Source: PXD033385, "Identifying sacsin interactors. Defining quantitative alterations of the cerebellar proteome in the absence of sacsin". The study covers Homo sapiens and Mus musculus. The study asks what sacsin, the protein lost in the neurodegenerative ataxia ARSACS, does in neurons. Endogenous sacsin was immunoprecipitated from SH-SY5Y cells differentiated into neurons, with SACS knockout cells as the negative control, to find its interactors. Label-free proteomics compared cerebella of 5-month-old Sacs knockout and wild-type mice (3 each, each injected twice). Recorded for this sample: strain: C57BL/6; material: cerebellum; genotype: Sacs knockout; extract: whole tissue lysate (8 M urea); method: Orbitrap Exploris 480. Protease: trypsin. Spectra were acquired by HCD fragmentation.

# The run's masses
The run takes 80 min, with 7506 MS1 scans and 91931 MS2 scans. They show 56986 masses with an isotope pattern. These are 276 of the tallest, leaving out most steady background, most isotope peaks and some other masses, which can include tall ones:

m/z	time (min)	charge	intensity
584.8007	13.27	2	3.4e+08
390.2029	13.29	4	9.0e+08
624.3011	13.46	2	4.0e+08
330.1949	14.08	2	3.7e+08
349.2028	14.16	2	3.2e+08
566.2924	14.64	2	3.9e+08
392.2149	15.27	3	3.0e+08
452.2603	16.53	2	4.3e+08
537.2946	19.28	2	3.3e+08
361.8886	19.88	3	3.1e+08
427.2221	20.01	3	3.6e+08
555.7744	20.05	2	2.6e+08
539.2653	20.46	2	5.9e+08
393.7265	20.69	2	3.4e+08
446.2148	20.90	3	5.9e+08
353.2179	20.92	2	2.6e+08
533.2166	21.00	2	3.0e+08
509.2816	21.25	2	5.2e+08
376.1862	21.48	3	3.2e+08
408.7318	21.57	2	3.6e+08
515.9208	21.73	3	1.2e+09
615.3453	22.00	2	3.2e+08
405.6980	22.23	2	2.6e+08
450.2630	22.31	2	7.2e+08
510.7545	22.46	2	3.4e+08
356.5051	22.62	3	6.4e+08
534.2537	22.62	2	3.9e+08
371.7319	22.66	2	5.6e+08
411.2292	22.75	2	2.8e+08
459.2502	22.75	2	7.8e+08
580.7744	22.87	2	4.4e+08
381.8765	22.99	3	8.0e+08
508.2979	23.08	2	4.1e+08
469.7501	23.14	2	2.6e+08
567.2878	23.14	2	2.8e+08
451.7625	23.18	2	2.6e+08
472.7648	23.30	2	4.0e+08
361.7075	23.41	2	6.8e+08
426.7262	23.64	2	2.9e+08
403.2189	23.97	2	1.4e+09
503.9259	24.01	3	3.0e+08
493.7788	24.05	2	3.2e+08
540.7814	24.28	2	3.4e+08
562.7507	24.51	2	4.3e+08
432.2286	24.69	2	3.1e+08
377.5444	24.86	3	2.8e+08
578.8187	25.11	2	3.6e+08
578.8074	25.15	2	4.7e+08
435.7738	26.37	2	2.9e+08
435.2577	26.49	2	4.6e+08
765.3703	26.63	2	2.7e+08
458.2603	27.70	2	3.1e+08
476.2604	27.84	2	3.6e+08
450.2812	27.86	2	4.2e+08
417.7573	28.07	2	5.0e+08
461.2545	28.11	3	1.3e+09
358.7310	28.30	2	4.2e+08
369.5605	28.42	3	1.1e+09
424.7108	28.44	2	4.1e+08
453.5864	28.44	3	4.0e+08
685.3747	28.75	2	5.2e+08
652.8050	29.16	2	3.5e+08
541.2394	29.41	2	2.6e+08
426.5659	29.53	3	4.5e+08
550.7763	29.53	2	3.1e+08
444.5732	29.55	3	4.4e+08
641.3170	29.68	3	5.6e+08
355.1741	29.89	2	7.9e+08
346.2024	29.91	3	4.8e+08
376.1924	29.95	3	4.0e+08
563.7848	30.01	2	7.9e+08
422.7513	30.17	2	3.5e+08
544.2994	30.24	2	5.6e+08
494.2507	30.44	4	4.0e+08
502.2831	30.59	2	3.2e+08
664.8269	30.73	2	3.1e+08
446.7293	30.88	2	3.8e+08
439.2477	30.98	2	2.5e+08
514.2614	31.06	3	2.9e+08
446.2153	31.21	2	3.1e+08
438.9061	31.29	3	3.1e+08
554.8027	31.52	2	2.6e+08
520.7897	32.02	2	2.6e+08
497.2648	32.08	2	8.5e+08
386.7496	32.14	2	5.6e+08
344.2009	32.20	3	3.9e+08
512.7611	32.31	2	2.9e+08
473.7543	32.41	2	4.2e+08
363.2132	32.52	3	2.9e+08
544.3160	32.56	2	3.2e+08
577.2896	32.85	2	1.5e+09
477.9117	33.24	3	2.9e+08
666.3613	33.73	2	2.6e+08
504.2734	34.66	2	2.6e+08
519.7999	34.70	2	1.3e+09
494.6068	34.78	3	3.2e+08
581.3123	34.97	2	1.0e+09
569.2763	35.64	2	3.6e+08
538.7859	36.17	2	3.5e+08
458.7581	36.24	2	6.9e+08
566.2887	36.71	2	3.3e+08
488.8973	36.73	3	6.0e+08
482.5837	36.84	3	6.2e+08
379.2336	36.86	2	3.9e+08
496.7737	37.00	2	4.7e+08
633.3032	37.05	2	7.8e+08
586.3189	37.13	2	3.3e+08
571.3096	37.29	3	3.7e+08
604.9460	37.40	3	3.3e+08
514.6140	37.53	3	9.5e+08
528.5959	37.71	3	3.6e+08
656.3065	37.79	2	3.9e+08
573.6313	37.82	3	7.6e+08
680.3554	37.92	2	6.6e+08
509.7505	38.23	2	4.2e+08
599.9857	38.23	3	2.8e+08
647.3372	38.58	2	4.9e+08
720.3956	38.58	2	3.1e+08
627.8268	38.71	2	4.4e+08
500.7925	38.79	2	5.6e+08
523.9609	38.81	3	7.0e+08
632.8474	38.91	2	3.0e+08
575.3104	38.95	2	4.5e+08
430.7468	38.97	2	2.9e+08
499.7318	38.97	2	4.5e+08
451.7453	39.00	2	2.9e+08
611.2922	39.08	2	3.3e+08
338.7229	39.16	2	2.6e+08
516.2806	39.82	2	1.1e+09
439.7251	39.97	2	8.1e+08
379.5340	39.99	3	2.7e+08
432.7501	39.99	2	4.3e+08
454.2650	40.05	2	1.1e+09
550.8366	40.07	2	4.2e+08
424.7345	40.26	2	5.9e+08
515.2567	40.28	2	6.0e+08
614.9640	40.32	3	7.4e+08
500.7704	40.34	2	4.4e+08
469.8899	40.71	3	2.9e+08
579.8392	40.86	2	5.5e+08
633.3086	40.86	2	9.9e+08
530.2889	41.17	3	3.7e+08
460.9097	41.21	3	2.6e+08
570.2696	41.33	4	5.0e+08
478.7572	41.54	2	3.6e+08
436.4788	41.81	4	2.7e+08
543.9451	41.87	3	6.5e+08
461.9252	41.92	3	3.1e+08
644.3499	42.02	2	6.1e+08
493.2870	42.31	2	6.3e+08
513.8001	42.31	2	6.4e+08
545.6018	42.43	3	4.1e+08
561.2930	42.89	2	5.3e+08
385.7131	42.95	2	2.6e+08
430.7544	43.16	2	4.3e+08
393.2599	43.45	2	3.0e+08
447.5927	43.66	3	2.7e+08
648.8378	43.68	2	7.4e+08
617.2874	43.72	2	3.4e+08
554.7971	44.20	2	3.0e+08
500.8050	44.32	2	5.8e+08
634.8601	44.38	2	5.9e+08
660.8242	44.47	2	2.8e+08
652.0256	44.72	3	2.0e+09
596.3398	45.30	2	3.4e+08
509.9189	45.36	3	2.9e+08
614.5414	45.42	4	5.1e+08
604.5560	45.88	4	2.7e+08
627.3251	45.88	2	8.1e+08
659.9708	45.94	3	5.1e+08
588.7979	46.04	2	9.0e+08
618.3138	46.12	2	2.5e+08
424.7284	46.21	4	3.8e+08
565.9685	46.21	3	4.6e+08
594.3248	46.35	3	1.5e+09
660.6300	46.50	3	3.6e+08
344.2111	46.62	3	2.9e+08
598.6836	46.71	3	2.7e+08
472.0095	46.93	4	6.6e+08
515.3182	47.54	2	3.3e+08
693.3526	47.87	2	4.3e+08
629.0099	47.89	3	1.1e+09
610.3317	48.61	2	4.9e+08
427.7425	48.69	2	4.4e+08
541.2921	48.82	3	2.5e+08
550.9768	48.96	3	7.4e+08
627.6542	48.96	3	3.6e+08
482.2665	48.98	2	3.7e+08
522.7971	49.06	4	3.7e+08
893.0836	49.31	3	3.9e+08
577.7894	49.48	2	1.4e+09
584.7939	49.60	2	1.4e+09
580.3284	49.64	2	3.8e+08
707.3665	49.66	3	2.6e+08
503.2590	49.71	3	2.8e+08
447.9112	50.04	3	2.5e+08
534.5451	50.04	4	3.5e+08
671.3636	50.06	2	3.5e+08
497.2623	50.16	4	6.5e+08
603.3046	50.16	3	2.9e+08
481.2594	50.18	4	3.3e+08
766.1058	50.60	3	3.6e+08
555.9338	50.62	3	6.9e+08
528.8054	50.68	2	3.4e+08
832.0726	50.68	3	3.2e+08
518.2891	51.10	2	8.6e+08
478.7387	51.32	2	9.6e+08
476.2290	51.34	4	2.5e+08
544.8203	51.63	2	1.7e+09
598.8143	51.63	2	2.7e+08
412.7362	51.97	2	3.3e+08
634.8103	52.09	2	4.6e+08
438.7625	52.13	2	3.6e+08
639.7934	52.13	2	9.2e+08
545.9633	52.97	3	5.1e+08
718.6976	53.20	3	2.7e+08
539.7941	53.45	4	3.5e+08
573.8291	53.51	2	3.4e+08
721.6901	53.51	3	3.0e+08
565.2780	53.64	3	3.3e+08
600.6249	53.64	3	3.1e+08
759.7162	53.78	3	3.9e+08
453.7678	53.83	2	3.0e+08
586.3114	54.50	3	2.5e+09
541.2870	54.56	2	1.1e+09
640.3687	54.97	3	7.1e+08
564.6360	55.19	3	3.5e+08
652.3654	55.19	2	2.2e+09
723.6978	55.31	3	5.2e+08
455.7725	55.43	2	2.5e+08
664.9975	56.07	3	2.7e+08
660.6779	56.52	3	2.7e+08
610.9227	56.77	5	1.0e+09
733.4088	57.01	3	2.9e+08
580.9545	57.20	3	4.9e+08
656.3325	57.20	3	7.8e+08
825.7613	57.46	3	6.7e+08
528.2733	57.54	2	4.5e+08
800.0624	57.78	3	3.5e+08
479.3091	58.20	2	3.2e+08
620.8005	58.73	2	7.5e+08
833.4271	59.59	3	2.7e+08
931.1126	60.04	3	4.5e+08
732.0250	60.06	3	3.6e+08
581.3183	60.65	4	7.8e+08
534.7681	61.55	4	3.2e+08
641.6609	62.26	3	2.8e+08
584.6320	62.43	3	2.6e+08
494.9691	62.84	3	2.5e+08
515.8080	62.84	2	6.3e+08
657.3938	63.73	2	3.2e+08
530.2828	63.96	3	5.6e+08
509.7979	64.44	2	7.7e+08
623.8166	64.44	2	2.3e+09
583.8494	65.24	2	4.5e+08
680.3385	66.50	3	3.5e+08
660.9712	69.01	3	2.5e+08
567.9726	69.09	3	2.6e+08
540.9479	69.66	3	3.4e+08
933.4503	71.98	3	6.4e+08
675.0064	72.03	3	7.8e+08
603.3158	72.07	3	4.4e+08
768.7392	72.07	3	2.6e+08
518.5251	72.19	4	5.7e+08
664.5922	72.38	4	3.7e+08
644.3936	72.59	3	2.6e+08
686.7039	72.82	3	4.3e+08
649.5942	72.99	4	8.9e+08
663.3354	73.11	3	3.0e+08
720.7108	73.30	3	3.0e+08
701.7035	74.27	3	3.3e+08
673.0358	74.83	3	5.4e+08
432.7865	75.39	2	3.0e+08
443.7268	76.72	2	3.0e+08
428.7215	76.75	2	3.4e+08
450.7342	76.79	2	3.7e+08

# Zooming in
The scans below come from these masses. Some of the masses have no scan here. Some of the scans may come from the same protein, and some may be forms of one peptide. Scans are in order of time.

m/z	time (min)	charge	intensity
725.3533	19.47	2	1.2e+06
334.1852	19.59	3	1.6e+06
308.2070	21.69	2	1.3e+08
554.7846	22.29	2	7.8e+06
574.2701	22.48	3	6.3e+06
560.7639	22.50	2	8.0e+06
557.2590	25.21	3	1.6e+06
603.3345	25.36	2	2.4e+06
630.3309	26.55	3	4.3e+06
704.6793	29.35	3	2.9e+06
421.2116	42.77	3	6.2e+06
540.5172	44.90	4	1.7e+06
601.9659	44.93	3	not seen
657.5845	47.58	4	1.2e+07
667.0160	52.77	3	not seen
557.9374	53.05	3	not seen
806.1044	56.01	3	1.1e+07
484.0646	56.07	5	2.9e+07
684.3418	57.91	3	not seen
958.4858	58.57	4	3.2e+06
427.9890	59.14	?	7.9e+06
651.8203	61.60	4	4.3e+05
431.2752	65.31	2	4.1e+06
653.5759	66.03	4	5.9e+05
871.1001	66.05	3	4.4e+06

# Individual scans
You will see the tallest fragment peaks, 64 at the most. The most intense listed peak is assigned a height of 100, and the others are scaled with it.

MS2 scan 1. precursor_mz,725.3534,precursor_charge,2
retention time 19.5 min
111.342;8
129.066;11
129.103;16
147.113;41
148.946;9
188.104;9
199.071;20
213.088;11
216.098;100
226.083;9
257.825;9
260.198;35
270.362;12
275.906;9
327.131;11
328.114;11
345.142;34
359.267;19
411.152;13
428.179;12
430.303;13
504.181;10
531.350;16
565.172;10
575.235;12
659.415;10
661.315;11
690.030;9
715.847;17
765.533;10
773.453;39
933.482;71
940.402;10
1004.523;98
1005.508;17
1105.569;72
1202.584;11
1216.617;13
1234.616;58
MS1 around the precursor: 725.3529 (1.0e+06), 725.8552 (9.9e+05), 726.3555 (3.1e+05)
Assignment: TNETAC(cam)NQTAVIK (confidence 99%)
Ion assignments:
m/z 147.113: y1 +K
m/z 260.198: y2 +I
m/z 359.267: y3 +V
m/z 430.303: y4 +A
m/z 531.350: y5 +T
m/z 659.415: y6 +Q
m/z 773.453: y7 +N
m/z 933.482: y8 +C(cam)
m/z 1004.523: y9 +A
m/z 1105.569: y10 +T
m/z 1234.616: y11 +E
m/z 216.098: b2 +TN
m/z 345.142: b3 +E
m/z 129.103: y1-H2O
m/z 199.071: b2-NH3
m/z 327.131: b3-H2O
m/z 328.114: b3-NH3
m/z 428.179: b4-H2O
m/z 188.104: a2

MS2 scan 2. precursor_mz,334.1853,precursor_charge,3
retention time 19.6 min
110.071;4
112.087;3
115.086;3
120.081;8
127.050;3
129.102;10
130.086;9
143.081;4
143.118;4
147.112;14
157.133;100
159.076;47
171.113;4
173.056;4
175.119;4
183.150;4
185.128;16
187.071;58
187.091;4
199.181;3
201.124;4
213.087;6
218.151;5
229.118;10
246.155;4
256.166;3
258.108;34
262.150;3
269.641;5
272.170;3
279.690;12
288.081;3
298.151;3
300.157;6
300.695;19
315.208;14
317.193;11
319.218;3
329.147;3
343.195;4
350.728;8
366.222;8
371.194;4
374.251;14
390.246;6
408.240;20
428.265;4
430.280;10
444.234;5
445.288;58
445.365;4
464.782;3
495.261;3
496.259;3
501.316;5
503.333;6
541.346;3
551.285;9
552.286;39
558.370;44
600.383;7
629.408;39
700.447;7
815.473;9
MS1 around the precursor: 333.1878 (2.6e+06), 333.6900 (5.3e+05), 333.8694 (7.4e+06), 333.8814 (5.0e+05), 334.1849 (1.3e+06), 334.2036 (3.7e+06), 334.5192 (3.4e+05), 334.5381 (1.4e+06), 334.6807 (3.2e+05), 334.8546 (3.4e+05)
Assignment: LGDDPLSRK (confidence 90%)
Ion assignments:
m/z 147.112: y1 +K
m/z 390.246: y3 +SR
m/z 503.333: y4 +L
m/z 600.383: y5 +P
m/z 300.695: y5++
m/z 444.234: y8++ +GDD
m/z 171.113: b2 +LG
m/z 129.102: y1-H2O
m/z 130.086: y1-NH3
m/z 143.118: a2
m/z 112.087: R-NH3 immonium
Probably co-isolated: AIDAALAARK, charge 3, m/z 333.87; its peaks: b2 185.128, b3 300.157, b4 371.194, y3 374.251, y4 445.288, y5 558.370, y6 629.408, y7 700.447, y8 815.473

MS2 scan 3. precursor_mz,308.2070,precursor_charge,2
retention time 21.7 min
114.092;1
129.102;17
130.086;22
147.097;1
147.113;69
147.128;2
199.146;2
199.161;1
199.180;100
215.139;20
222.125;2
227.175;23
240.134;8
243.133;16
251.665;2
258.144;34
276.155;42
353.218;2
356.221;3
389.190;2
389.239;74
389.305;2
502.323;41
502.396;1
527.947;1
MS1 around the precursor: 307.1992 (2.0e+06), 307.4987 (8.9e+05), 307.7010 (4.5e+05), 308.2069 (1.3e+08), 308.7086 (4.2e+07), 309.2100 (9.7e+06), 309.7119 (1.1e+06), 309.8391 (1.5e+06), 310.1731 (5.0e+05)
Assignment: unknown

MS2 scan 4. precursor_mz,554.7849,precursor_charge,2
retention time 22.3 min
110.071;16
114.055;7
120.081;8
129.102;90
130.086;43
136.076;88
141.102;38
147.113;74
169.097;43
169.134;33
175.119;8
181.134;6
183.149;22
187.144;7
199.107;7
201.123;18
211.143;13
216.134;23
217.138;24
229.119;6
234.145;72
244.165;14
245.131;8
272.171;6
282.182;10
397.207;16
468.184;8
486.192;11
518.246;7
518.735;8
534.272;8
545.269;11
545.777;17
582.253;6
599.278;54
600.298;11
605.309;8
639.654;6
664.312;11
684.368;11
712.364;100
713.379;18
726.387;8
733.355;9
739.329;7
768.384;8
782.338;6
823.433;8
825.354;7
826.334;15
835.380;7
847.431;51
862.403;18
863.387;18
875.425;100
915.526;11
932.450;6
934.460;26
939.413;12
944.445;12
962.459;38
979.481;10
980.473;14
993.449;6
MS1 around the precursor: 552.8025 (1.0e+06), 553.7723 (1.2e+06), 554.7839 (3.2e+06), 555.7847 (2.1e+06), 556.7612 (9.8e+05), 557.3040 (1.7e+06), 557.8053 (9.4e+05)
Assignment: (ac)-AAREELYSK (confidence 99%)
Ion assignments:
m/z 147.113: y1 +K
m/z 234.145: y2 +S
m/z 397.207: y3 +Y
m/z 768.384: y6 +EEL
m/z 114.055: b1 +(ac)-A
m/z 599.278: b5
m/z 712.364: b6 +L
m/z 875.425: b7 +Y
m/z 962.459: b8 +S
m/z 129.102: y1-H2O
m/z 130.086: y1-NH3
m/z 216.134: y2-H2O
m/z 582.253: b5-NH3
m/z 944.445: b8-H2O
m/z 684.368: a6
m/z 847.431: a7
m/z 934.460: a8
m/z 545.777: precursor-H2O++
m/z 136.076: Y immonium

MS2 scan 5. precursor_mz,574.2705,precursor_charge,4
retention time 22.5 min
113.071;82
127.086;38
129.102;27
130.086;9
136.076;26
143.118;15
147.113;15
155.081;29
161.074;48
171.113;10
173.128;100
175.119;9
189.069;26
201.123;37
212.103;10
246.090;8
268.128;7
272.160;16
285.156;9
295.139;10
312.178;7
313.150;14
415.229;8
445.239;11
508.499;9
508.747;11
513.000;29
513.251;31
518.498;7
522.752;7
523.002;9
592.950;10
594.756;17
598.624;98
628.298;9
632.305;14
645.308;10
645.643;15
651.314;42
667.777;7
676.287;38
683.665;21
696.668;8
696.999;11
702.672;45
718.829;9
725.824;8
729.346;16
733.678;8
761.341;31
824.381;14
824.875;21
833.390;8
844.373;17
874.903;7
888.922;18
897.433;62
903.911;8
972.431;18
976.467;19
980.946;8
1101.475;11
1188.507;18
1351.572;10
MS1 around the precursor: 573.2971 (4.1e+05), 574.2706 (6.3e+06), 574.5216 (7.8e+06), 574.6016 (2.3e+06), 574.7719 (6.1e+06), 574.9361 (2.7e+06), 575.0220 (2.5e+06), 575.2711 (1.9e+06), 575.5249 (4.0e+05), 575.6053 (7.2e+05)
Assignment: GMGPGTPAGYGR(me)GREEYEGPNK (confidence 15%) / GMGPGTPAGYGRGR(me)EEYEGPNK (confidence 15%) / anything else (confidence 70%)
Too few site-determining ions to place the modification firmly.
Ion assignments (best match):
m/z 147.113: y1 +K
m/z 415.229: y4 +GPN
m/z 897.433: y16++
m/z 598.624: y16+++
m/z 632.305: y17+++ +T
m/z 976.467: y18++ +G
m/z 651.314: y18+++
m/z 683.665: y19+++ +P
m/z 513.000: y19++++
m/z 702.672: y20+++ +G
m/z 189.069: b2 +GM
m/z 246.090: b3 +G
m/z 129.102: y1-H2O
m/z 130.086: y1-NH3
m/z 888.922: y16-NH3++
m/z 161.074: a2
m/z 212.103: GPG internal
m/z 313.150: GPGT internal
m/z 136.076: Y immonium
m/z 513.251: y19++++ 13C

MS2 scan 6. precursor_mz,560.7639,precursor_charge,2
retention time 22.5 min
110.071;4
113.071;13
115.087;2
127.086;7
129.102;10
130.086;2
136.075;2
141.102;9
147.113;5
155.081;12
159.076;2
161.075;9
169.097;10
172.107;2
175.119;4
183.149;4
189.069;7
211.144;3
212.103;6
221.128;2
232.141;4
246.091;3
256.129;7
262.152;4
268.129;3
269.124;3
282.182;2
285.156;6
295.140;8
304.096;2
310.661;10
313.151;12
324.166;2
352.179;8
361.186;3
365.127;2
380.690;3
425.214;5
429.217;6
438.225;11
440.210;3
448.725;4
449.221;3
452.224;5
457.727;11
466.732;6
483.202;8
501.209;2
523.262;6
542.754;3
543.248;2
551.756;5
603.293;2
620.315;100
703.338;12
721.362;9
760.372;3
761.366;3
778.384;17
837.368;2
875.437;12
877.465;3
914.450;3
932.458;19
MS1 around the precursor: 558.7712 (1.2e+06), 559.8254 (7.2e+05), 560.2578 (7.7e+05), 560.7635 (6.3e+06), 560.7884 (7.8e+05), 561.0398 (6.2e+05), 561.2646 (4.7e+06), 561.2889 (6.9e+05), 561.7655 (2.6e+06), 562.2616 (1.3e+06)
Assignment: GMGPGTPAGYGR (confidence 99%)
Ion assignments:
m/z 175.119: y1 +R
m/z 232.141: y2 +G
m/z 452.224: y4 +GY
m/z 523.262: y5 +A
m/z 620.315: y6 +P
m/z 310.661: y6++
m/z 721.362: y7 +T
m/z 361.186: y7++
m/z 778.384: y8 +G
m/z 875.437: y9 +P
m/z 438.225: y9++
m/z 932.458: y10 +G
m/z 466.732: y10++
m/z 189.069: b2 +GM
m/z 246.091: b3 +G
m/z 501.209: b6 +PGT
m/z 603.293: y6-NH3
m/z 352.179: y7-H2O++
m/z 760.372: y8-H2O
m/z 380.690: y8-H2O++
m/z 429.217: y9-H2O++
m/z 914.450: y10-H2O
m/z 457.727: y10-H2O++
m/z 483.202: b6-H2O
m/z 161.075: a2
m/z 551.756: precursor-H2O++
m/z 127.086: GP-CO internal
m/z 141.102: PA-CO internal
m/z 155.081: GP internal
m/z 159.076: GT internal
m/z 169.097: PA internal
m/z 212.103: GPG internal
m/z 256.129: PGT internal
m/z 313.151: GPGT internal
m/z 136.075: Y immonium

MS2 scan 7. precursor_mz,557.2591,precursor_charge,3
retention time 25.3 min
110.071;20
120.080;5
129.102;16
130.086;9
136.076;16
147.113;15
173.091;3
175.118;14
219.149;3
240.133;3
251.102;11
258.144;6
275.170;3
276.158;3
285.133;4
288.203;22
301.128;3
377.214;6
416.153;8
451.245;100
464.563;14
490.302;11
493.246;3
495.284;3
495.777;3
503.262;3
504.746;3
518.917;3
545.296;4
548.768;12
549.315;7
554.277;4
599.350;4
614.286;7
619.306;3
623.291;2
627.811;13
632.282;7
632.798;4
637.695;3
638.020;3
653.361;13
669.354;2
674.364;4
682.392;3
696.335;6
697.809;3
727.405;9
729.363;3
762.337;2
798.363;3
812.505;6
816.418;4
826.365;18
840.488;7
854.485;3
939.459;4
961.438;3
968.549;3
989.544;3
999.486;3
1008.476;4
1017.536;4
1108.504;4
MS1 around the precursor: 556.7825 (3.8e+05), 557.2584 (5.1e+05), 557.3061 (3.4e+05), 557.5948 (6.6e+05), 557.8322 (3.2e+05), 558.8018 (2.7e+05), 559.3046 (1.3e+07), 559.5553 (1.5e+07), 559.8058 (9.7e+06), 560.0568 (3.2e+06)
Assignment: DYHFVTSREQMEK (confidence 99%)
Ion assignments:
m/z 147.113: y1 +K
m/z 276.158: y2 +E
m/z 1008.476: y8
m/z 504.746: y8++
m/z 554.277: y9++ +V
m/z 627.811: y10++ +F
m/z 696.335: y11++ +H
m/z 464.563: y11+++
m/z 518.917: y12+++ +Y
m/z 416.153: b3 +DYH
m/z 632.282: b10++
m/z 697.809: b11++ +M
m/z 762.337: b12++ +E
m/z 129.102: y1-H2O
m/z 130.086: y1-NH3
m/z 258.144: y2-H2O
m/z 619.306: y10-NH3++
m/z 623.291: b10-H2O++
m/z 251.102: a2
m/z 110.071: H immonium
m/z 120.080: F immonium
m/z 136.076: Y immonium

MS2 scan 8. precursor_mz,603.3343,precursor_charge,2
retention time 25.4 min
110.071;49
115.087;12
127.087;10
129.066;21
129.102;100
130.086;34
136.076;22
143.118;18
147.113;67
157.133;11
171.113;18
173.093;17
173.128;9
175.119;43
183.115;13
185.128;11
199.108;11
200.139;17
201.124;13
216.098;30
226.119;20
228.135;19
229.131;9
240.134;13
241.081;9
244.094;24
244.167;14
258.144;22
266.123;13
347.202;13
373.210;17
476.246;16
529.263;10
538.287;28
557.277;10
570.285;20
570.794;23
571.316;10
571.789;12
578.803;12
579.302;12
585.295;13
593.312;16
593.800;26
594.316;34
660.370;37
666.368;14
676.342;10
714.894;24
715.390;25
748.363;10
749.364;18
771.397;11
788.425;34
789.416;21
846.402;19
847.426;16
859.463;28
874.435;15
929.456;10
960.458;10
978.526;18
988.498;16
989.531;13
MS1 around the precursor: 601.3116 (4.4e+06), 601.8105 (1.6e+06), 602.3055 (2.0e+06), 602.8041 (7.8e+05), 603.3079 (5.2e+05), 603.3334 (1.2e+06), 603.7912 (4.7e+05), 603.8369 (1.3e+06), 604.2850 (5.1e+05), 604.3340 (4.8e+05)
Assignment: not identified

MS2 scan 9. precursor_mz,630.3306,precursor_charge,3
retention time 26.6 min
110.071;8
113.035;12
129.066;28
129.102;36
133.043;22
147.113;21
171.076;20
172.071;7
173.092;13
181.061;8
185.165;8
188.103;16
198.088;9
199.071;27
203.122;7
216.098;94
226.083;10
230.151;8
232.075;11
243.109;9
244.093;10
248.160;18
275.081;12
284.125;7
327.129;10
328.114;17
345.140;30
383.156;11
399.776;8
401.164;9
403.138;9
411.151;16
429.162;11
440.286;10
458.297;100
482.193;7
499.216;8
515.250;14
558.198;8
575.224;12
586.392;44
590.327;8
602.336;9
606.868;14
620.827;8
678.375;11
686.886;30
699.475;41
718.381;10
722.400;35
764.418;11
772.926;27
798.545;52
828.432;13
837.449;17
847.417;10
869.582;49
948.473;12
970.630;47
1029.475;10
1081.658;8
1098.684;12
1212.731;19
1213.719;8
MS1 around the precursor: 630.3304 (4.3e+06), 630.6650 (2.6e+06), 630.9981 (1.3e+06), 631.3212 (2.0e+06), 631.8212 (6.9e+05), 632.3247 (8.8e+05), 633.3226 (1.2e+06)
Relative to scan 1, the neutral mass is about 439.28 Da heavier. Recurring here: scan 1's b2, b3 and y1. Moved by the same mass: that scan's y2 to 699.475 (y6 here), y3 to 798.545 (y7 here), y4 to 869.582 (y8 here), y5 to 970.630 (y9 here), y6 to 1098.684 (y10 here).
Assignment: TNETAC(cam)NQTAVIKPLTK (confidence 99%)
Ion assignments:
m/z 147.113: y1 +K
m/z 248.160: y2 +T
m/z 458.297: y4 +PL
m/z 586.392: y5 +K
m/z 699.475: y6 +I
m/z 798.545: y7 +V
m/z 399.776: y7++
m/z 869.582: y8 +A
m/z 970.630: y9 +T
m/z 1098.684: y10 +Q
m/z 1212.731: y11 +N
m/z 606.868: y11++
m/z 686.886: y12++ +C(cam)
m/z 722.400: y13++ +A
m/z 772.926: y14++ +T
m/z 837.449: y15++ +E
m/z 216.098: b2 +TN
m/z 345.140: b3 +E
m/z 129.102: y1-H2O
m/z 230.151: y2-H2O
m/z 440.286: y4-H2O
m/z 1081.658: y10-NH3
m/z 678.375: y12-NH3++
m/z 764.418: y14-NH3++
m/z 198.088: b2-H2O
m/z 199.071: b2-NH3
m/z 327.129: b3-H2O
m/z 328.114: b3-NH3
m/z 429.162: b4-NH3
m/z 499.216: b5-H2O
m/z 188.103: a2
m/z 173.092: TA internal
m/z 226.083: NE-H2O internal
m/z 232.075: AC(cam) internal
m/z 243.109: NQ internal
m/z 244.093: NE internal
m/z 275.081: C(cam)N internal
m/z 403.138: C(cam)NQ internal
m/z 133.043: C(cam) immonium

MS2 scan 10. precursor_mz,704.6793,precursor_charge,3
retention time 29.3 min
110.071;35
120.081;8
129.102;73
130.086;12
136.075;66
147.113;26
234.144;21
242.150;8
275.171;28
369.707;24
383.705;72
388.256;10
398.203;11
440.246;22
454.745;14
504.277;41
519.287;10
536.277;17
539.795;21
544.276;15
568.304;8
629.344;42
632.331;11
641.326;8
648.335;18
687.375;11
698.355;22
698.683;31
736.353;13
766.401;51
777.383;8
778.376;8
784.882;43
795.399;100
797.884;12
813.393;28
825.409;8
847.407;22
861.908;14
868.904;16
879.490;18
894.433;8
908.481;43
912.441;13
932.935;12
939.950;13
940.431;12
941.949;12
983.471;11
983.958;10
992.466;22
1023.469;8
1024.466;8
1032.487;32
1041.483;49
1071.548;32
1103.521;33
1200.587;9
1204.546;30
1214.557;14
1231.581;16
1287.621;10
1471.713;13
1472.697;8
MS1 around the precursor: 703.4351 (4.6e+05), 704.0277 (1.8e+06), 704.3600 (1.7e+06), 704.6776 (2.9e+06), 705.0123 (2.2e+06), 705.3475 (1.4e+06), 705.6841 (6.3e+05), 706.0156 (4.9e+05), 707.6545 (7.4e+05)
Assignment: KTEQGPPSSEYIFERESK (confidence 99%)
Ion assignments:
m/z 147.113: y1 +K
m/z 234.144: y2 +S
m/z 519.287: y4 +RE
m/z 648.335: y5 +E
m/z 795.399: y6 +F
m/z 398.203: y6++
m/z 908.481: y7 +I
m/z 454.745: y7++
m/z 1071.548: y8 +Y
m/z 536.277: y8++
m/z 1200.587: y9 +E
m/z 1287.621: y10 +S
m/z 1471.713: y12 +PS
m/z 736.353: y12++
m/z 784.882: y13++ +P
m/z 813.393: y14++ +G
m/z 941.949: y16++ +EQ
m/z 992.466: y17++ +T
m/z 544.276: b5
m/z 641.326: b6 +P
m/z 825.409: b8 +PS
m/z 912.441: b9 +S
m/z 1041.483: b10 +E
m/z 1204.546: b11 +Y
m/z 939.950: b16++
m/z 983.471: b17++ +S
m/z 129.102: y1-H2O
m/z 130.086: y1-NH3
m/z 777.383: y6-H2O
m/z 778.376: y6-NH3
m/z 868.904: y15-NH3++
m/z 932.935: y16-H2O++
m/z 983.958: y17-NH3++
m/z 894.433: b9-H2O
m/z 1023.469: b10-H2O
m/z 1024.466: b10-NH3
m/z 120.081: F immonium
m/z 136.075: Y immonium

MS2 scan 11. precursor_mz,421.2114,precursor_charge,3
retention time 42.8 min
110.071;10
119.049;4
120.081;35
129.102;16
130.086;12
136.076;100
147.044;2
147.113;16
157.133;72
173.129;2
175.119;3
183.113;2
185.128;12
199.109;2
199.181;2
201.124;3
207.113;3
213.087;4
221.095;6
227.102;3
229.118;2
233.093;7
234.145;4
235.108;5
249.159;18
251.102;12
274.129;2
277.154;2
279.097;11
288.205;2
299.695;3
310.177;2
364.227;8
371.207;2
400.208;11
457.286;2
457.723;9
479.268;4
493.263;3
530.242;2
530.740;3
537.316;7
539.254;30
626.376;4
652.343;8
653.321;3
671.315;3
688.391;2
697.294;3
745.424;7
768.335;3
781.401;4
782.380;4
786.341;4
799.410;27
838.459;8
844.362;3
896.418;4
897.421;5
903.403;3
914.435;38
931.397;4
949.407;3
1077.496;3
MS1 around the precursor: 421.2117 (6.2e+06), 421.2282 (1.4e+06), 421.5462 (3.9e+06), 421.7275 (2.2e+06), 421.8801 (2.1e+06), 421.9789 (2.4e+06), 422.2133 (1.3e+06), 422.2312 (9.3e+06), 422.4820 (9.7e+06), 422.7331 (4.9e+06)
Assignment: AIYDFDRFSK (confidence 99%)
Ion assignments:
m/z 147.113: y1 +K
m/z 234.145: y2 +S
m/z 537.316: y4 +RF
m/z 652.343: y5 +D
m/z 799.410: y6 +F
m/z 400.208: y6++
m/z 914.435: y7 +D
m/z 457.723: y7++
m/z 1077.496: y8 +Y
m/z 539.254: y8++
m/z 185.128: b2 +AI
m/z 129.102: y1-H2O
m/z 130.086: y1-NH3
m/z 781.401: y6-H2O
m/z 782.380: y6-NH3
m/z 896.418: y7-H2O
m/z 530.740: y8-NH3++
m/z 157.133: a2
m/z 207.113: FS-CO internal
m/z 235.108: FS internal
m/z 249.159: IY-CO internal
m/z 251.102: YD-CO internal
m/z 277.154: IY internal
m/z 279.097: YD internal
m/z 120.081: F immonium
m/z 136.076: Y immonium
m/z 897.421: y7-H2O 13C

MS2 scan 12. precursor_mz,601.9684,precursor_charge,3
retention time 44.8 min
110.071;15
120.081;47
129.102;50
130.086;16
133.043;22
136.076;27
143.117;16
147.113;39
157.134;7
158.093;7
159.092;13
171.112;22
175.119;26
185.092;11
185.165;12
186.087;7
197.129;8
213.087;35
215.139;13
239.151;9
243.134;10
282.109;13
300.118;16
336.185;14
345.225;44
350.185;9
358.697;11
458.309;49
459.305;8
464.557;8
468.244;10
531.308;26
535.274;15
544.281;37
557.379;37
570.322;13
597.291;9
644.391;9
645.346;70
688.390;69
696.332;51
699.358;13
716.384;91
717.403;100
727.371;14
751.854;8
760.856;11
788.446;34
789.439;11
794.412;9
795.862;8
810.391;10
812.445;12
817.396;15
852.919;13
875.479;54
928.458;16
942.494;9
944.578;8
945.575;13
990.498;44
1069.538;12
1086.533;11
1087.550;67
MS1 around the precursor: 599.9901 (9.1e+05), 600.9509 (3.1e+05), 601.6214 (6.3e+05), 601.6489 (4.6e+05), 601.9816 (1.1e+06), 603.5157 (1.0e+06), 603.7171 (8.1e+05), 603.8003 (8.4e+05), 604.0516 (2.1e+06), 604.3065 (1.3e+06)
Assignment: VAIEPGVPREVDEYCK (confidence 90%)
Ion assignments:
m/z 147.113: y1 +K
m/z 696.332: y12++
m/z 760.856: y13++ +E
m/z 817.396: y14++ +I
m/z 852.919: y15++ +A
m/z 171.112: b2 +VA
m/z 129.102: y1-H2O
m/z 130.086: y1-NH3
m/z 751.854: y13-H2O++
m/z 143.117: a2
m/z 136.076: Y immonium

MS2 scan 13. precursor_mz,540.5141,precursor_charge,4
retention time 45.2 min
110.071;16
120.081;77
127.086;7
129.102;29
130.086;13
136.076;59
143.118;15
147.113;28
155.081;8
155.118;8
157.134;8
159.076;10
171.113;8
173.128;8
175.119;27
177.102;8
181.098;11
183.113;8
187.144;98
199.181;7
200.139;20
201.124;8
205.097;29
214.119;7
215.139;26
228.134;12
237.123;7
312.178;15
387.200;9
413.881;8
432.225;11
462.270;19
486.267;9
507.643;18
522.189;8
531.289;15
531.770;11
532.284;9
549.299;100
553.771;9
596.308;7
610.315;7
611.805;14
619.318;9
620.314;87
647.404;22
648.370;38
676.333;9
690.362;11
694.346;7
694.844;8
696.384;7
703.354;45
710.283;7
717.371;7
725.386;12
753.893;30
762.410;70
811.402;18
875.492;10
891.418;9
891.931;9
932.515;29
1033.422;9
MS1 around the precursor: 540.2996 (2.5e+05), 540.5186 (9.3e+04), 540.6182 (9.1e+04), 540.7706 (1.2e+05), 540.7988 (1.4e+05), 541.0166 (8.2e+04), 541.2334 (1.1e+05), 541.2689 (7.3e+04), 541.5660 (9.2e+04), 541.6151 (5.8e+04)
Assignment: TLYC(cam)DGPLPGPRDYLEHR (confidence 99%)
Ion assignments:
m/z 175.119: y1 +R
m/z 312.178: y2 +H
m/z 717.371: y5 +YLE
m/z 620.314: y10++
m/z 413.881: y10+++
m/z 725.386: y12++ +PL
m/z 753.893: y13++ +G
m/z 811.402: y14++ +D
m/z 891.418: y15++ +C(cam)
m/z 215.139: b2 +TL
m/z 710.283: b6
m/z 611.805: y10-NH3++
m/z 187.144: a2
m/z 462.270: PLPGP internal
m/z 110.071: H immonium
m/z 136.076: Y immonium

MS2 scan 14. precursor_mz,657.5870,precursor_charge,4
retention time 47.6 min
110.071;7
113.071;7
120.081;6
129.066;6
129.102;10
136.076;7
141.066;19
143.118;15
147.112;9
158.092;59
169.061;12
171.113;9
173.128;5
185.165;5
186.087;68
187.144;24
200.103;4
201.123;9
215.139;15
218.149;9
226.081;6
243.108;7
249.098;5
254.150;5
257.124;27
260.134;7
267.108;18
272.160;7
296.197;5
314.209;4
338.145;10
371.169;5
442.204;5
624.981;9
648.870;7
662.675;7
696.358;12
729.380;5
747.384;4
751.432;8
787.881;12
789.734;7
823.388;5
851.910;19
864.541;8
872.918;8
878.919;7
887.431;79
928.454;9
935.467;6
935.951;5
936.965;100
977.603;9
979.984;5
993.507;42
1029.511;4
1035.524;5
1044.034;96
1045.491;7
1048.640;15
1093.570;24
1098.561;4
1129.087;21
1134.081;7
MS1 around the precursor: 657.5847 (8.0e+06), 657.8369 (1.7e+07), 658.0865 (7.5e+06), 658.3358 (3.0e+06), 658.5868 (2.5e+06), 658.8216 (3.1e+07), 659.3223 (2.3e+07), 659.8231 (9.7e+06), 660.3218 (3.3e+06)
Assignment: NAGQAVTIVAQYRPEEYSRFEAK (confidence 99%)
Ion assignments:
m/z 147.112: y1 +K
m/z 218.149: y2 +A
m/z 1029.511: y8
m/z 787.881: y12++
m/z 851.910: y13++ +Q
m/z 887.431: y14++ +A
m/z 936.965: y15++ +V
m/z 624.981: y15+++
m/z 993.507: y16++ +I
m/z 662.675: y16+++
m/z 1044.034: y17++ +T
m/z 696.358: y17+++
m/z 1093.570: y18++ +V
m/z 729.380: y18+++
m/z 1129.087: y19++ +A
m/z 186.087: b2 +NA
m/z 243.108: b3 +G
m/z 371.169: b4 +Q
m/z 442.204: b5 +A
m/z 129.102: y1-H2O
m/z 201.123: y2-NH3
m/z 878.919: y14-NH3++
m/z 928.454: y15-NH3++
m/z 1035.524: y17-NH3++
m/z 169.061: b2-NH3
m/z 226.081: b3-NH3
m/z 158.092: a2
m/z 129.066: AG internal
m/z 143.118: AV-CO internal
m/z 171.113: AV internal
m/z 187.144: TI-CO internal
m/z 200.103: QA internal
m/z 215.139: TI internal
m/z 254.150: AVT-H2O internal
m/z 257.124: AGQ internal
m/z 272.160: AVT internal
m/z 296.197: VTI-H2O internal
m/z 314.209: VTI internal
m/z 120.081: F immonium
m/z 136.076: Y immonium

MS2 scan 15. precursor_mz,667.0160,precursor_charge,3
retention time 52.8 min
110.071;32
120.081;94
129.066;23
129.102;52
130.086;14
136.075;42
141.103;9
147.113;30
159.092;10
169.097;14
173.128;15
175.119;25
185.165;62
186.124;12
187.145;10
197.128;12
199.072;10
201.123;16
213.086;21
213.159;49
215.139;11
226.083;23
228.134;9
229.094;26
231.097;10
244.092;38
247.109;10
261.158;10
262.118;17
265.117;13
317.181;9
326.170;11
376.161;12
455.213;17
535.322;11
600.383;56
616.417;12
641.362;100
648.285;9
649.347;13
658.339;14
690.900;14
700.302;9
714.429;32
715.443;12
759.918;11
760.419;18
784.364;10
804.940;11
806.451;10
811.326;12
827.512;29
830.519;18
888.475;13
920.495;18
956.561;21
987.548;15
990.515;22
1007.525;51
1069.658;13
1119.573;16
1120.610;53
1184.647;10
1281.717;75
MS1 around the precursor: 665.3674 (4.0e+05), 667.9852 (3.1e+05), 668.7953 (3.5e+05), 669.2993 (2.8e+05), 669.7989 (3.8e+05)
Assignment: ENFNNVPDLELNPIRSK (confidence 90%)
Ion assignments:
m/z 147.113: y1 +K
m/z 600.383: y5
m/z 714.429: y6 +N
m/z 827.512: y7 +L
m/z 956.561: y8 +E
m/z 535.322: y9++ +L
m/z 1281.717: y11 +PD
m/z 641.362: y11++
m/z 690.900: y12++ +V
m/z 804.940: y14++ +NN
m/z 244.092: b2 +EN
m/z 129.102: y1-H2O
m/z 130.086: y1-NH3
m/z 226.083: b2-H2O
m/z 700.302: b6-H2O
m/z 326.170: PDL internal
m/z 376.161: NFN internal
m/z 455.213: PDLE internal
m/z 120.081: F immonium

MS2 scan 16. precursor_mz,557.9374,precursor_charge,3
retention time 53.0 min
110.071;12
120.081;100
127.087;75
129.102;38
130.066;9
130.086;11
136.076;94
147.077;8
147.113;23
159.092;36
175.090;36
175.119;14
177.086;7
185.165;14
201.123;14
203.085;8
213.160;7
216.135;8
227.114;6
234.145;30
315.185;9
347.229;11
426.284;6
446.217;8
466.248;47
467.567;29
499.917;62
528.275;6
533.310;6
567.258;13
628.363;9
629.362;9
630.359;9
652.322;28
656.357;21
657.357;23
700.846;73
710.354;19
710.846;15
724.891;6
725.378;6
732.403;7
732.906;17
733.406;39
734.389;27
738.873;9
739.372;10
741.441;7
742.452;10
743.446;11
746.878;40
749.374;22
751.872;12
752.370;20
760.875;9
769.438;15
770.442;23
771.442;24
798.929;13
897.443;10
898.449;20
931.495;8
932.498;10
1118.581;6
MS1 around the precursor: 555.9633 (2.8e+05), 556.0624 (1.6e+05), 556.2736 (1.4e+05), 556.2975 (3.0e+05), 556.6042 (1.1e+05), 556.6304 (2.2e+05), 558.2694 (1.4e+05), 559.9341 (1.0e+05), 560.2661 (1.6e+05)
Assignment: SSPPWADWGPRPYR (confidence 90%)
Ion assignments:
m/z 175.119: y1 +R
m/z 931.495: y7
m/z 466.248: y7++
m/z 652.322: y10++ +WAD
m/z 700.846: y11++ +P
m/z 467.567: y11+++
m/z 749.374: y12++ +P
m/z 499.917: y12+++
m/z 147.077: a2
m/z 567.258: PPWAD internal
m/z 136.076: Y immonium
m/z 159.092: W immonium
m/z 932.498: y7 13C

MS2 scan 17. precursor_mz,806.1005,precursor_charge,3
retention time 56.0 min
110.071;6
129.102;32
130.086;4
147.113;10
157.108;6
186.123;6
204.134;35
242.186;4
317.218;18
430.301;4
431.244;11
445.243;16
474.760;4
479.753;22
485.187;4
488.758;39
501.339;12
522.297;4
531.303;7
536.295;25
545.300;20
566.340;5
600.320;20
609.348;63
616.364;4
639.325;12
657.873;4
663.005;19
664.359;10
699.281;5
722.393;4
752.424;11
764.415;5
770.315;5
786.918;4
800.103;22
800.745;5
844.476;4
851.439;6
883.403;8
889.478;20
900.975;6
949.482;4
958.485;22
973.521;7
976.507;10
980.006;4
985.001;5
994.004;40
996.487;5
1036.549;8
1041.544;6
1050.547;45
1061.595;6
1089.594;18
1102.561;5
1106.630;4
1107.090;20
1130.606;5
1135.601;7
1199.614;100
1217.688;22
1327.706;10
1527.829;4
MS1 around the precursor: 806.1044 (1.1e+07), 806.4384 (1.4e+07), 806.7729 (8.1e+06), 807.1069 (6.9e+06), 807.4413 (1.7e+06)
Assignment: RPIAQWHSLKPEEEVDALLGK (confidence 99%)
Ion assignments:
m/z 147.113: y1 +K
m/z 204.134: y2 +G
m/z 317.218: y3 +L
m/z 430.301: y4 +L
m/z 501.339: y5 +A
m/z 616.364: y6 +D
m/z 844.476: y8 +EV
m/z 973.521: y9 +E
m/z 1102.561: y10 +E
m/z 1199.614: y11 +P
m/z 1327.706: y12 +K
m/z 664.359: y12++
m/z 1527.829: y14 +SL
m/z 764.415: y14++
m/z 1130.606: y20++
m/z 566.340: b5
m/z 752.424: b6 +W
m/z 889.478: b7 +H
m/z 445.243: b7++
m/z 976.507: b8 +S
m/z 488.758: b8++
m/z 1089.594: b9 +L
m/z 545.300: b9++
m/z 1217.688: b10 +K
m/z 609.348: b10++
m/z 657.873: b11++ +P
m/z 722.393: b12++ +E
m/z 786.918: b13++ +E
m/z 851.439: b14++ +E
m/z 900.975: b15++ +V
m/z 958.485: b16++ +D
m/z 994.004: b17++ +A
m/z 1050.547: b18++ +L
m/z 1107.090: b19++ +L
m/z 1135.601: b20++ +G
m/z 129.102: y1-H2O
m/z 130.086: y1-NH3
m/z 186.123: y2-H2O
m/z 479.753: b8-H2O++
m/z 536.295: b9-H2O++
m/z 949.482: b16-H2O++
m/z 985.001: b17-H2O++
m/z 1041.544: b18-H2O++
m/z 1061.595: a9
m/z 800.103: precursor-H2O+++
m/z 242.186: LK internal
m/z 485.187: PEEE internal
m/z 699.281: PEEEVD internal
m/z 110.071: H immonium

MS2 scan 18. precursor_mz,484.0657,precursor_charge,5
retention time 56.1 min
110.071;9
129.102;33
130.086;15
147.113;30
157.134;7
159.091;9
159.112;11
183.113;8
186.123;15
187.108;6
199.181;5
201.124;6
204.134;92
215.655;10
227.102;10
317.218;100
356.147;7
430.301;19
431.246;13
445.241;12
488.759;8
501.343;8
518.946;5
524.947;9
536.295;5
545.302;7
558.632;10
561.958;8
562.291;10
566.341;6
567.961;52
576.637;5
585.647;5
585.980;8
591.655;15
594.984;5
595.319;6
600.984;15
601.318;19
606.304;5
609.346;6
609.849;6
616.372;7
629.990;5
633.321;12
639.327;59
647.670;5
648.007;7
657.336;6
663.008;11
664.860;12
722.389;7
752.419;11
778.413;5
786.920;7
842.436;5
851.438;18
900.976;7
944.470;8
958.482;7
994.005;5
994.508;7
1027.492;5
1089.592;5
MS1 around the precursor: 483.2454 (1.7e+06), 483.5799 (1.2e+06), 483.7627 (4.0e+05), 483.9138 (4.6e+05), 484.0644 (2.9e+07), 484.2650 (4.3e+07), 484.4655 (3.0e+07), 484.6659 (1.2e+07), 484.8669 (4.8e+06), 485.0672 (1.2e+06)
Same neutral mass as scan 17, in a different charge state and at about the same time. Recurring here: scan 17's b16++, b17++, y1, y2, y3, y4, y5 and y6.
Assignment: RPIAQWHSLKPEEEVDALLGK (confidence 99%)
Ion assignments:
m/z 147.113: y1 +K
m/z 204.134: y2 +G
m/z 317.218: y3 +L
m/z 159.112: y3++
m/z 430.301: y4 +L
m/z 215.655: y4++
m/z 501.343: y5 +A
m/z 616.372: y6 +D
m/z 566.341: b5
m/z 752.419: b6 +W
m/z 445.241: b7++ +H
m/z 488.759: b8++ +S
m/z 1089.592: b9 +L
m/z 545.302: b9++
m/z 609.346: b10++ +K
m/z 722.389: b12++ +PE
m/z 786.920: b13++ +E
m/z 524.947: b13+++
m/z 851.438: b14++ +E
m/z 567.961: b14+++
m/z 900.976: b15++ +V
m/z 600.984: b15+++
m/z 958.482: b16++ +D
m/z 639.327: b16+++
m/z 994.005: b17++ +A
m/z 663.008: b17+++
m/z 129.102: y1-H2O
m/z 130.086: y1-NH3
m/z 186.123: y2-H2O
m/z 187.108: y2-NH3
m/z 536.295: b9-H2O++
m/z 778.413: b13-NH3++
m/z 842.436: b14-H2O++
m/z 183.113: SL-H2O internal
m/z 201.124: SL internal
m/z 227.102: PE internal
m/z 356.147: PEE internal
m/z 110.071: H immonium
m/z 159.091: W immonium
m/z 601.318: b15+++ 13C
m/z 609.849: b10++ 13C
m/z 994.508: b17++ 13C

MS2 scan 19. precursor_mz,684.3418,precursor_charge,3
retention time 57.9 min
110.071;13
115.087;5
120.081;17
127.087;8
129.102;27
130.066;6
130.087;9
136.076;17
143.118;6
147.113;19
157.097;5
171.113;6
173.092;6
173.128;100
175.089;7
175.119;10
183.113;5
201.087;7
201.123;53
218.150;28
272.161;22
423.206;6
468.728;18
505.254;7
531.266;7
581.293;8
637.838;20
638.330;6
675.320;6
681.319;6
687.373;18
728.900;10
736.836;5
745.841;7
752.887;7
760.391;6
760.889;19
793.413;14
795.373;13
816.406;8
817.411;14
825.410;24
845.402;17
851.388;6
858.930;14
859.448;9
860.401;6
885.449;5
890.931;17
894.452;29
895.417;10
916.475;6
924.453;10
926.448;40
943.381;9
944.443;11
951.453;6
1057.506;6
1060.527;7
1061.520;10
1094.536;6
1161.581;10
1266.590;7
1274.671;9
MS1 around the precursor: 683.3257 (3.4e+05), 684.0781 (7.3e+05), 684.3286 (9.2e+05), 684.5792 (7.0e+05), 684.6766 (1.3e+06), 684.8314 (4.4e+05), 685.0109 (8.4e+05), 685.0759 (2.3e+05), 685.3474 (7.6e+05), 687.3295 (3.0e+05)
Assignment: GGLHDFRSPPPGMGLNQNR via the M+1 peak (confidence 30%) / anything else (confidence 70%)
Ion assignments:
m/z 175.119: y1 +R
m/z 531.266: y4 +NQN
m/z 1161.581: b11
m/z 581.293: b11++
m/z 675.320: b13++ +GM
m/z 760.391: b15++ +GL
m/z 817.411: b16++ +N
m/z 110.071: H immonium
m/z 120.081: F immonium
m/z 760.889: b15++ 13C

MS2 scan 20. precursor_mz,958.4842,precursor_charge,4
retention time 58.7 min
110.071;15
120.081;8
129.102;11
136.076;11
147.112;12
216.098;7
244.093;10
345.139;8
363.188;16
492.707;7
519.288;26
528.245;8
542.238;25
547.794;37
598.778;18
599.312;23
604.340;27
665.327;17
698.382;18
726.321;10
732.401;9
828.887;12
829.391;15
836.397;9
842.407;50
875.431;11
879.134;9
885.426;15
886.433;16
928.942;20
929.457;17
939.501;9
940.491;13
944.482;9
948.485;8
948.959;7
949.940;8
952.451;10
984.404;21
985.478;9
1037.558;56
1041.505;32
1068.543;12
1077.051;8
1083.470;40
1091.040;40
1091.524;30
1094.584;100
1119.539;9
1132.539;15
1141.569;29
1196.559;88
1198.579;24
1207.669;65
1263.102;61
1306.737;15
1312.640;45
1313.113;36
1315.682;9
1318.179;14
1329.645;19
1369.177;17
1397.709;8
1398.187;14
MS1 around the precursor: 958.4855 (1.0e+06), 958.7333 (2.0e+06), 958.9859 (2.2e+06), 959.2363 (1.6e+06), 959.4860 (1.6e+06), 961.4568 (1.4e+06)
Assignment: YRYQDEEVLPPEHISPQVTNEVLGPELVHVSEK (confidence 99%)
Ion assignments:
m/z 147.112: y1 +K
m/z 363.188: y3 +SE
m/z 599.312: y5 +HV
m/z 698.382: y6 +V
m/z 1037.558: y9 +PEL
m/z 519.288: y9++
m/z 1094.584: y10 +G
m/z 547.794: y10++
m/z 1207.669: y11 +L
m/z 604.340: y11++
m/z 1306.737: y12 +V
m/z 939.501: y17++
m/z 1318.179: y24++
m/z 879.134: y24+++
m/z 726.321: b5
m/z 984.404: b7 +EE
m/z 492.707: b7++
m/z 1083.470: b8 +V
m/z 542.238: b8++
m/z 1196.559: b9 +L
m/z 598.778: b9++
m/z 828.887: b13++
m/z 885.426: b14++ +I
m/z 928.942: b15++ +S
m/z 1041.505: b17++ +PQ
m/z 1091.040: b18++ +V
m/z 1141.569: b19++ +T
m/z 1198.579: b20++ +N
m/z 1263.102: b21++ +E
m/z 842.407: b21+++
m/z 1312.640: b22++ +V
m/z 875.431: b22+++
m/z 1369.177: b23++ +L
m/z 1397.709: b24++ +G
m/z 129.102: y1-H2O
m/z 1132.539: b19-H2O++
m/z 216.098: TN internal
m/z 244.093: QD internal
m/z 345.139: TNE internal
m/z 110.071: H immonium
m/z 136.076: Y immonium
m/z 829.391: b13++ 13C

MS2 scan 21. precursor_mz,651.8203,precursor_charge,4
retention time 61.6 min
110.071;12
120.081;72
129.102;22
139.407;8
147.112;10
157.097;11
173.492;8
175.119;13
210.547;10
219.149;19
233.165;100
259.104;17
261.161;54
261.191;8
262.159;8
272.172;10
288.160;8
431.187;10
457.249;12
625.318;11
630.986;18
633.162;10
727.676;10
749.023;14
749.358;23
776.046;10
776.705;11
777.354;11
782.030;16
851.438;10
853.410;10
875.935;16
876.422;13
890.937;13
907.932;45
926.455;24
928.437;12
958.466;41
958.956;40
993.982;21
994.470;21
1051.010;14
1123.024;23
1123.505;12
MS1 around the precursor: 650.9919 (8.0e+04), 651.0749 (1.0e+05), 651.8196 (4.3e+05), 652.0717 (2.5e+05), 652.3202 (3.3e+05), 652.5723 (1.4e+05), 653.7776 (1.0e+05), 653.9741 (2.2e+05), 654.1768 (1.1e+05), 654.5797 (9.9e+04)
Assignment: IFVGSNATGTELRHWSDM(diox)LANPR (confidence 20%) / IFVGSNATGTELRHW(diox)SDMLANPR (confidence 15%) / anything else (confidence 65%)
Too few site-determining ions to place the modification firmly.
Ion assignments (best match):
m/z 175.119: y1 +R
m/z 272.172: y2 +P
m/z 457.249: y4 +AN
m/z 907.932: y15++
m/z 958.466: y16++ +T
m/z 993.982: y17++ +A
m/z 1051.010: y18++ +N
m/z 1123.024: y20++ +GS
m/z 749.023: y20+++
m/z 782.030: y21+++ +V
m/z 261.161: b2 +IF
m/z 233.165: a2
m/z 129.102: VG-CO internal
m/z 157.097: VG internal
m/z 259.104: GSN internal
m/z 110.071: H immonium
m/z 120.081: F immonium
m/z 749.358: y20+++ 13C

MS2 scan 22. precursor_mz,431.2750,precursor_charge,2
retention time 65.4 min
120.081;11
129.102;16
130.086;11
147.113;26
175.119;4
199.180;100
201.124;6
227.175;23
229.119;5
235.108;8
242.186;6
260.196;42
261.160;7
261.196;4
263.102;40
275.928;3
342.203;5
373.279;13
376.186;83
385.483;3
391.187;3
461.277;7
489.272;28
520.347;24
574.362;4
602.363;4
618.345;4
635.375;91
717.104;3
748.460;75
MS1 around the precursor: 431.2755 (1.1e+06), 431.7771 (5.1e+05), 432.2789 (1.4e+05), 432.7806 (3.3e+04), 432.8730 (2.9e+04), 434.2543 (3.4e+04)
Assignment: LLDFLIK (confidence 80%) / IIDFIIK (confidence 15%)
I/L variants: identical fragment masses.
Ion assignments (best match):
m/z 147.113: y1 +K
m/z 260.196: y2 +I
m/z 373.279: y3 +L
m/z 520.347: y4 +F
m/z 635.375: y5 +D
m/z 748.460: y6 +L
m/z 227.175: b2 +LL
m/z 342.203: b3 +D
m/z 489.272: b4 +F
m/z 129.102: y1-H2O
m/z 130.086: y1-NH3
m/z 242.186: y2-H2O
m/z 618.345: y5-NH3
m/z 199.180: a2
m/z 461.277: a4
m/z 201.124: LD-CO internal
m/z 229.119: LD internal
m/z 235.108: DF-CO internal
m/z 261.160: FL internal
m/z 263.102: DF internal
m/z 376.186: LDF internal
m/z 120.081: F immonium

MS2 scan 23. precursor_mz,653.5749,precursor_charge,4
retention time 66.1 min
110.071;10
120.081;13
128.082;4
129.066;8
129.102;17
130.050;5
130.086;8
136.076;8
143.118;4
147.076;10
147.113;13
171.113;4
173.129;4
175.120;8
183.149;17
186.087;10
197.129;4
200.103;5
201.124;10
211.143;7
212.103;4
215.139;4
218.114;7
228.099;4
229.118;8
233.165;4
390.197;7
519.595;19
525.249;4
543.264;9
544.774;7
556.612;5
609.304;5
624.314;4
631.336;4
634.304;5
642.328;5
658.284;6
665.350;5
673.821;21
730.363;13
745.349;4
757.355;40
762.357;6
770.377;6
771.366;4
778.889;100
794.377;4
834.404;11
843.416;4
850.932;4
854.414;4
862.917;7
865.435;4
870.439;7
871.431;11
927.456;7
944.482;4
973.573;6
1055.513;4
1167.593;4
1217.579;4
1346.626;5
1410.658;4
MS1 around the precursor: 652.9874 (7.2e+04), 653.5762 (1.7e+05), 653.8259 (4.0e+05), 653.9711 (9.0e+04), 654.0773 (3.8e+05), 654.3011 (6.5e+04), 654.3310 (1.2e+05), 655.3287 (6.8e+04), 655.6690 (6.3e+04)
Assignment: VPMNTVDLGQPIEEWRDLQGGEK (confidence 98%)
Ion assignments:
m/z 147.113: y1 +K
m/z 390.197: y4 +GGE
m/z 631.336: y6 +LQ
m/z 544.774: y9++ +WRD
m/z 1217.579: y10 +E
m/z 609.304: y10++
m/z 1346.626: y11 +E
m/z 673.821: y11++
m/z 730.363: y12++ +I
m/z 778.889: y13++ +P
m/z 519.595: y13+++
m/z 871.431: y15++ +GQ
m/z 197.129: b2 +VP
m/z 543.264: b5 +MNT
m/z 642.328: b6 +V
m/z 757.355: b7 +D
m/z 870.439: b8 +L
m/z 927.456: b9 +G
m/z 1055.513: b10 +Q
m/z 129.102: y1-H2O
m/z 130.086: y1-NH3
m/z 770.377: y13-NH3++
m/z 834.404: y14-NH3++
m/z 862.917: y15-NH3++
m/z 525.249: b5-H2O
m/z 624.314: b6-H2O
m/z 143.118: LG-CO internal
m/z 171.113: LG internal
m/z 173.129: TV-CO internal
m/z 183.149: PI-CO internal
m/z 186.087: GQ internal
m/z 201.124: TV internal
m/z 211.143: PI internal
m/z 229.118: DL internal
m/z 658.284: PMNTVD internal

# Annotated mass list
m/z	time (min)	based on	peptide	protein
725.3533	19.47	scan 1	TNETAC(cam)NQTAVIK	Grm1
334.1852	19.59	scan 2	LGDDPLSRK	Eif3a
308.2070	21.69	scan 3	unassigned	-
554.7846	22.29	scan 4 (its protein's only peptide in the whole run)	(ac)-AAREELYSK	Ubash3b (rests on one peptide)
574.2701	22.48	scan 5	GMGPGTPAGYGR(me)GREEYEGPNK (only a guess)	Sfpq, if the peptide is right
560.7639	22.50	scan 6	GMGPGTPAGYGR	Sfpq
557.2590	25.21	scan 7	DYHFVTSREQMEK	Dlg1
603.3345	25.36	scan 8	unassigned	-
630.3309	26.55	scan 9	TNETAC(cam)NQTAVIKPLTK	Grm1
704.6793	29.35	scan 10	KTEQGPPSSEYIFERESK	Oat
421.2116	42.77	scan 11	AIYDFDRFSK	Syt2
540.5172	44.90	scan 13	TLYC(cam)DGPLPGPRDYLEHR	Ajm1
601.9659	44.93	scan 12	VAIEPGVPREVDEYCK	Sord
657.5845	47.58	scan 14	NAGQAVTIVAQYRPEEYSRFEAK	Dlg1
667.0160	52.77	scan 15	ENFNNVPDLELNPIRSK	Tesc
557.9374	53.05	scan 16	SSPPWADWGPRPYR	Ajm1
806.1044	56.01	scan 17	RPIAQWHSLKPEEEVDALLGK	Syt2
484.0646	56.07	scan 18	RPIAQWHSLKPEEEVDALLGK	Syt2
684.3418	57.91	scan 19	GGLHDFRSPPPGMGLNQNR via the M+1 peak (only a guess)	Sfpq, if the peptide is right
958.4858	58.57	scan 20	YRYQDEEVLPPEHISPQVTNEVLGPELVHVSEK	Dlg1
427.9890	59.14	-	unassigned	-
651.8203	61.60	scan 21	IFVGSNATGTELRHWSDM(diox)LANPR (only a guess)	Syt2, if the peptide is right
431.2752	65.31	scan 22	LLDFLIK (I or L uncertain)	Grm1 (or a close relative)
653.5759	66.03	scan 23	VPMNTVDLGQPIEEWRDLQGGEK	Syt2
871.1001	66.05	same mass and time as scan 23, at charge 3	VPMNTVDLGQPIEEWRDLQGGEK	Syt2

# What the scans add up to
- Scans 1, 9 and 22: 3 peptides of Metabotropic glutamate receptor 1 (Grm1, P97772). These scans cover residues 450-456 and 919-935 of its 1199 residues. 1 of the peptides could also come from a close relative.
- Scans 7, 14 and 20: 3 peptides of Disks large homolog 1 (Dlg1, Q811D0). These scans cover residues 108-140, 534-556 and 760-772 of its 905 residues.
- Scans 11, 17, 18 and 23: 3 peptides of Synaptotagmin-2 (Syt2, P46097). These scans cover residues 228-237, 246-268 and 400-420 of its 422 residues. Scan 21 may belong here too.
- Scans 13 and 16: 2 peptides of Apical junction component 1 homolog (Ajm1, A2AJA9). These scans cover residues 251-268 and 397-410 of its 974 residues.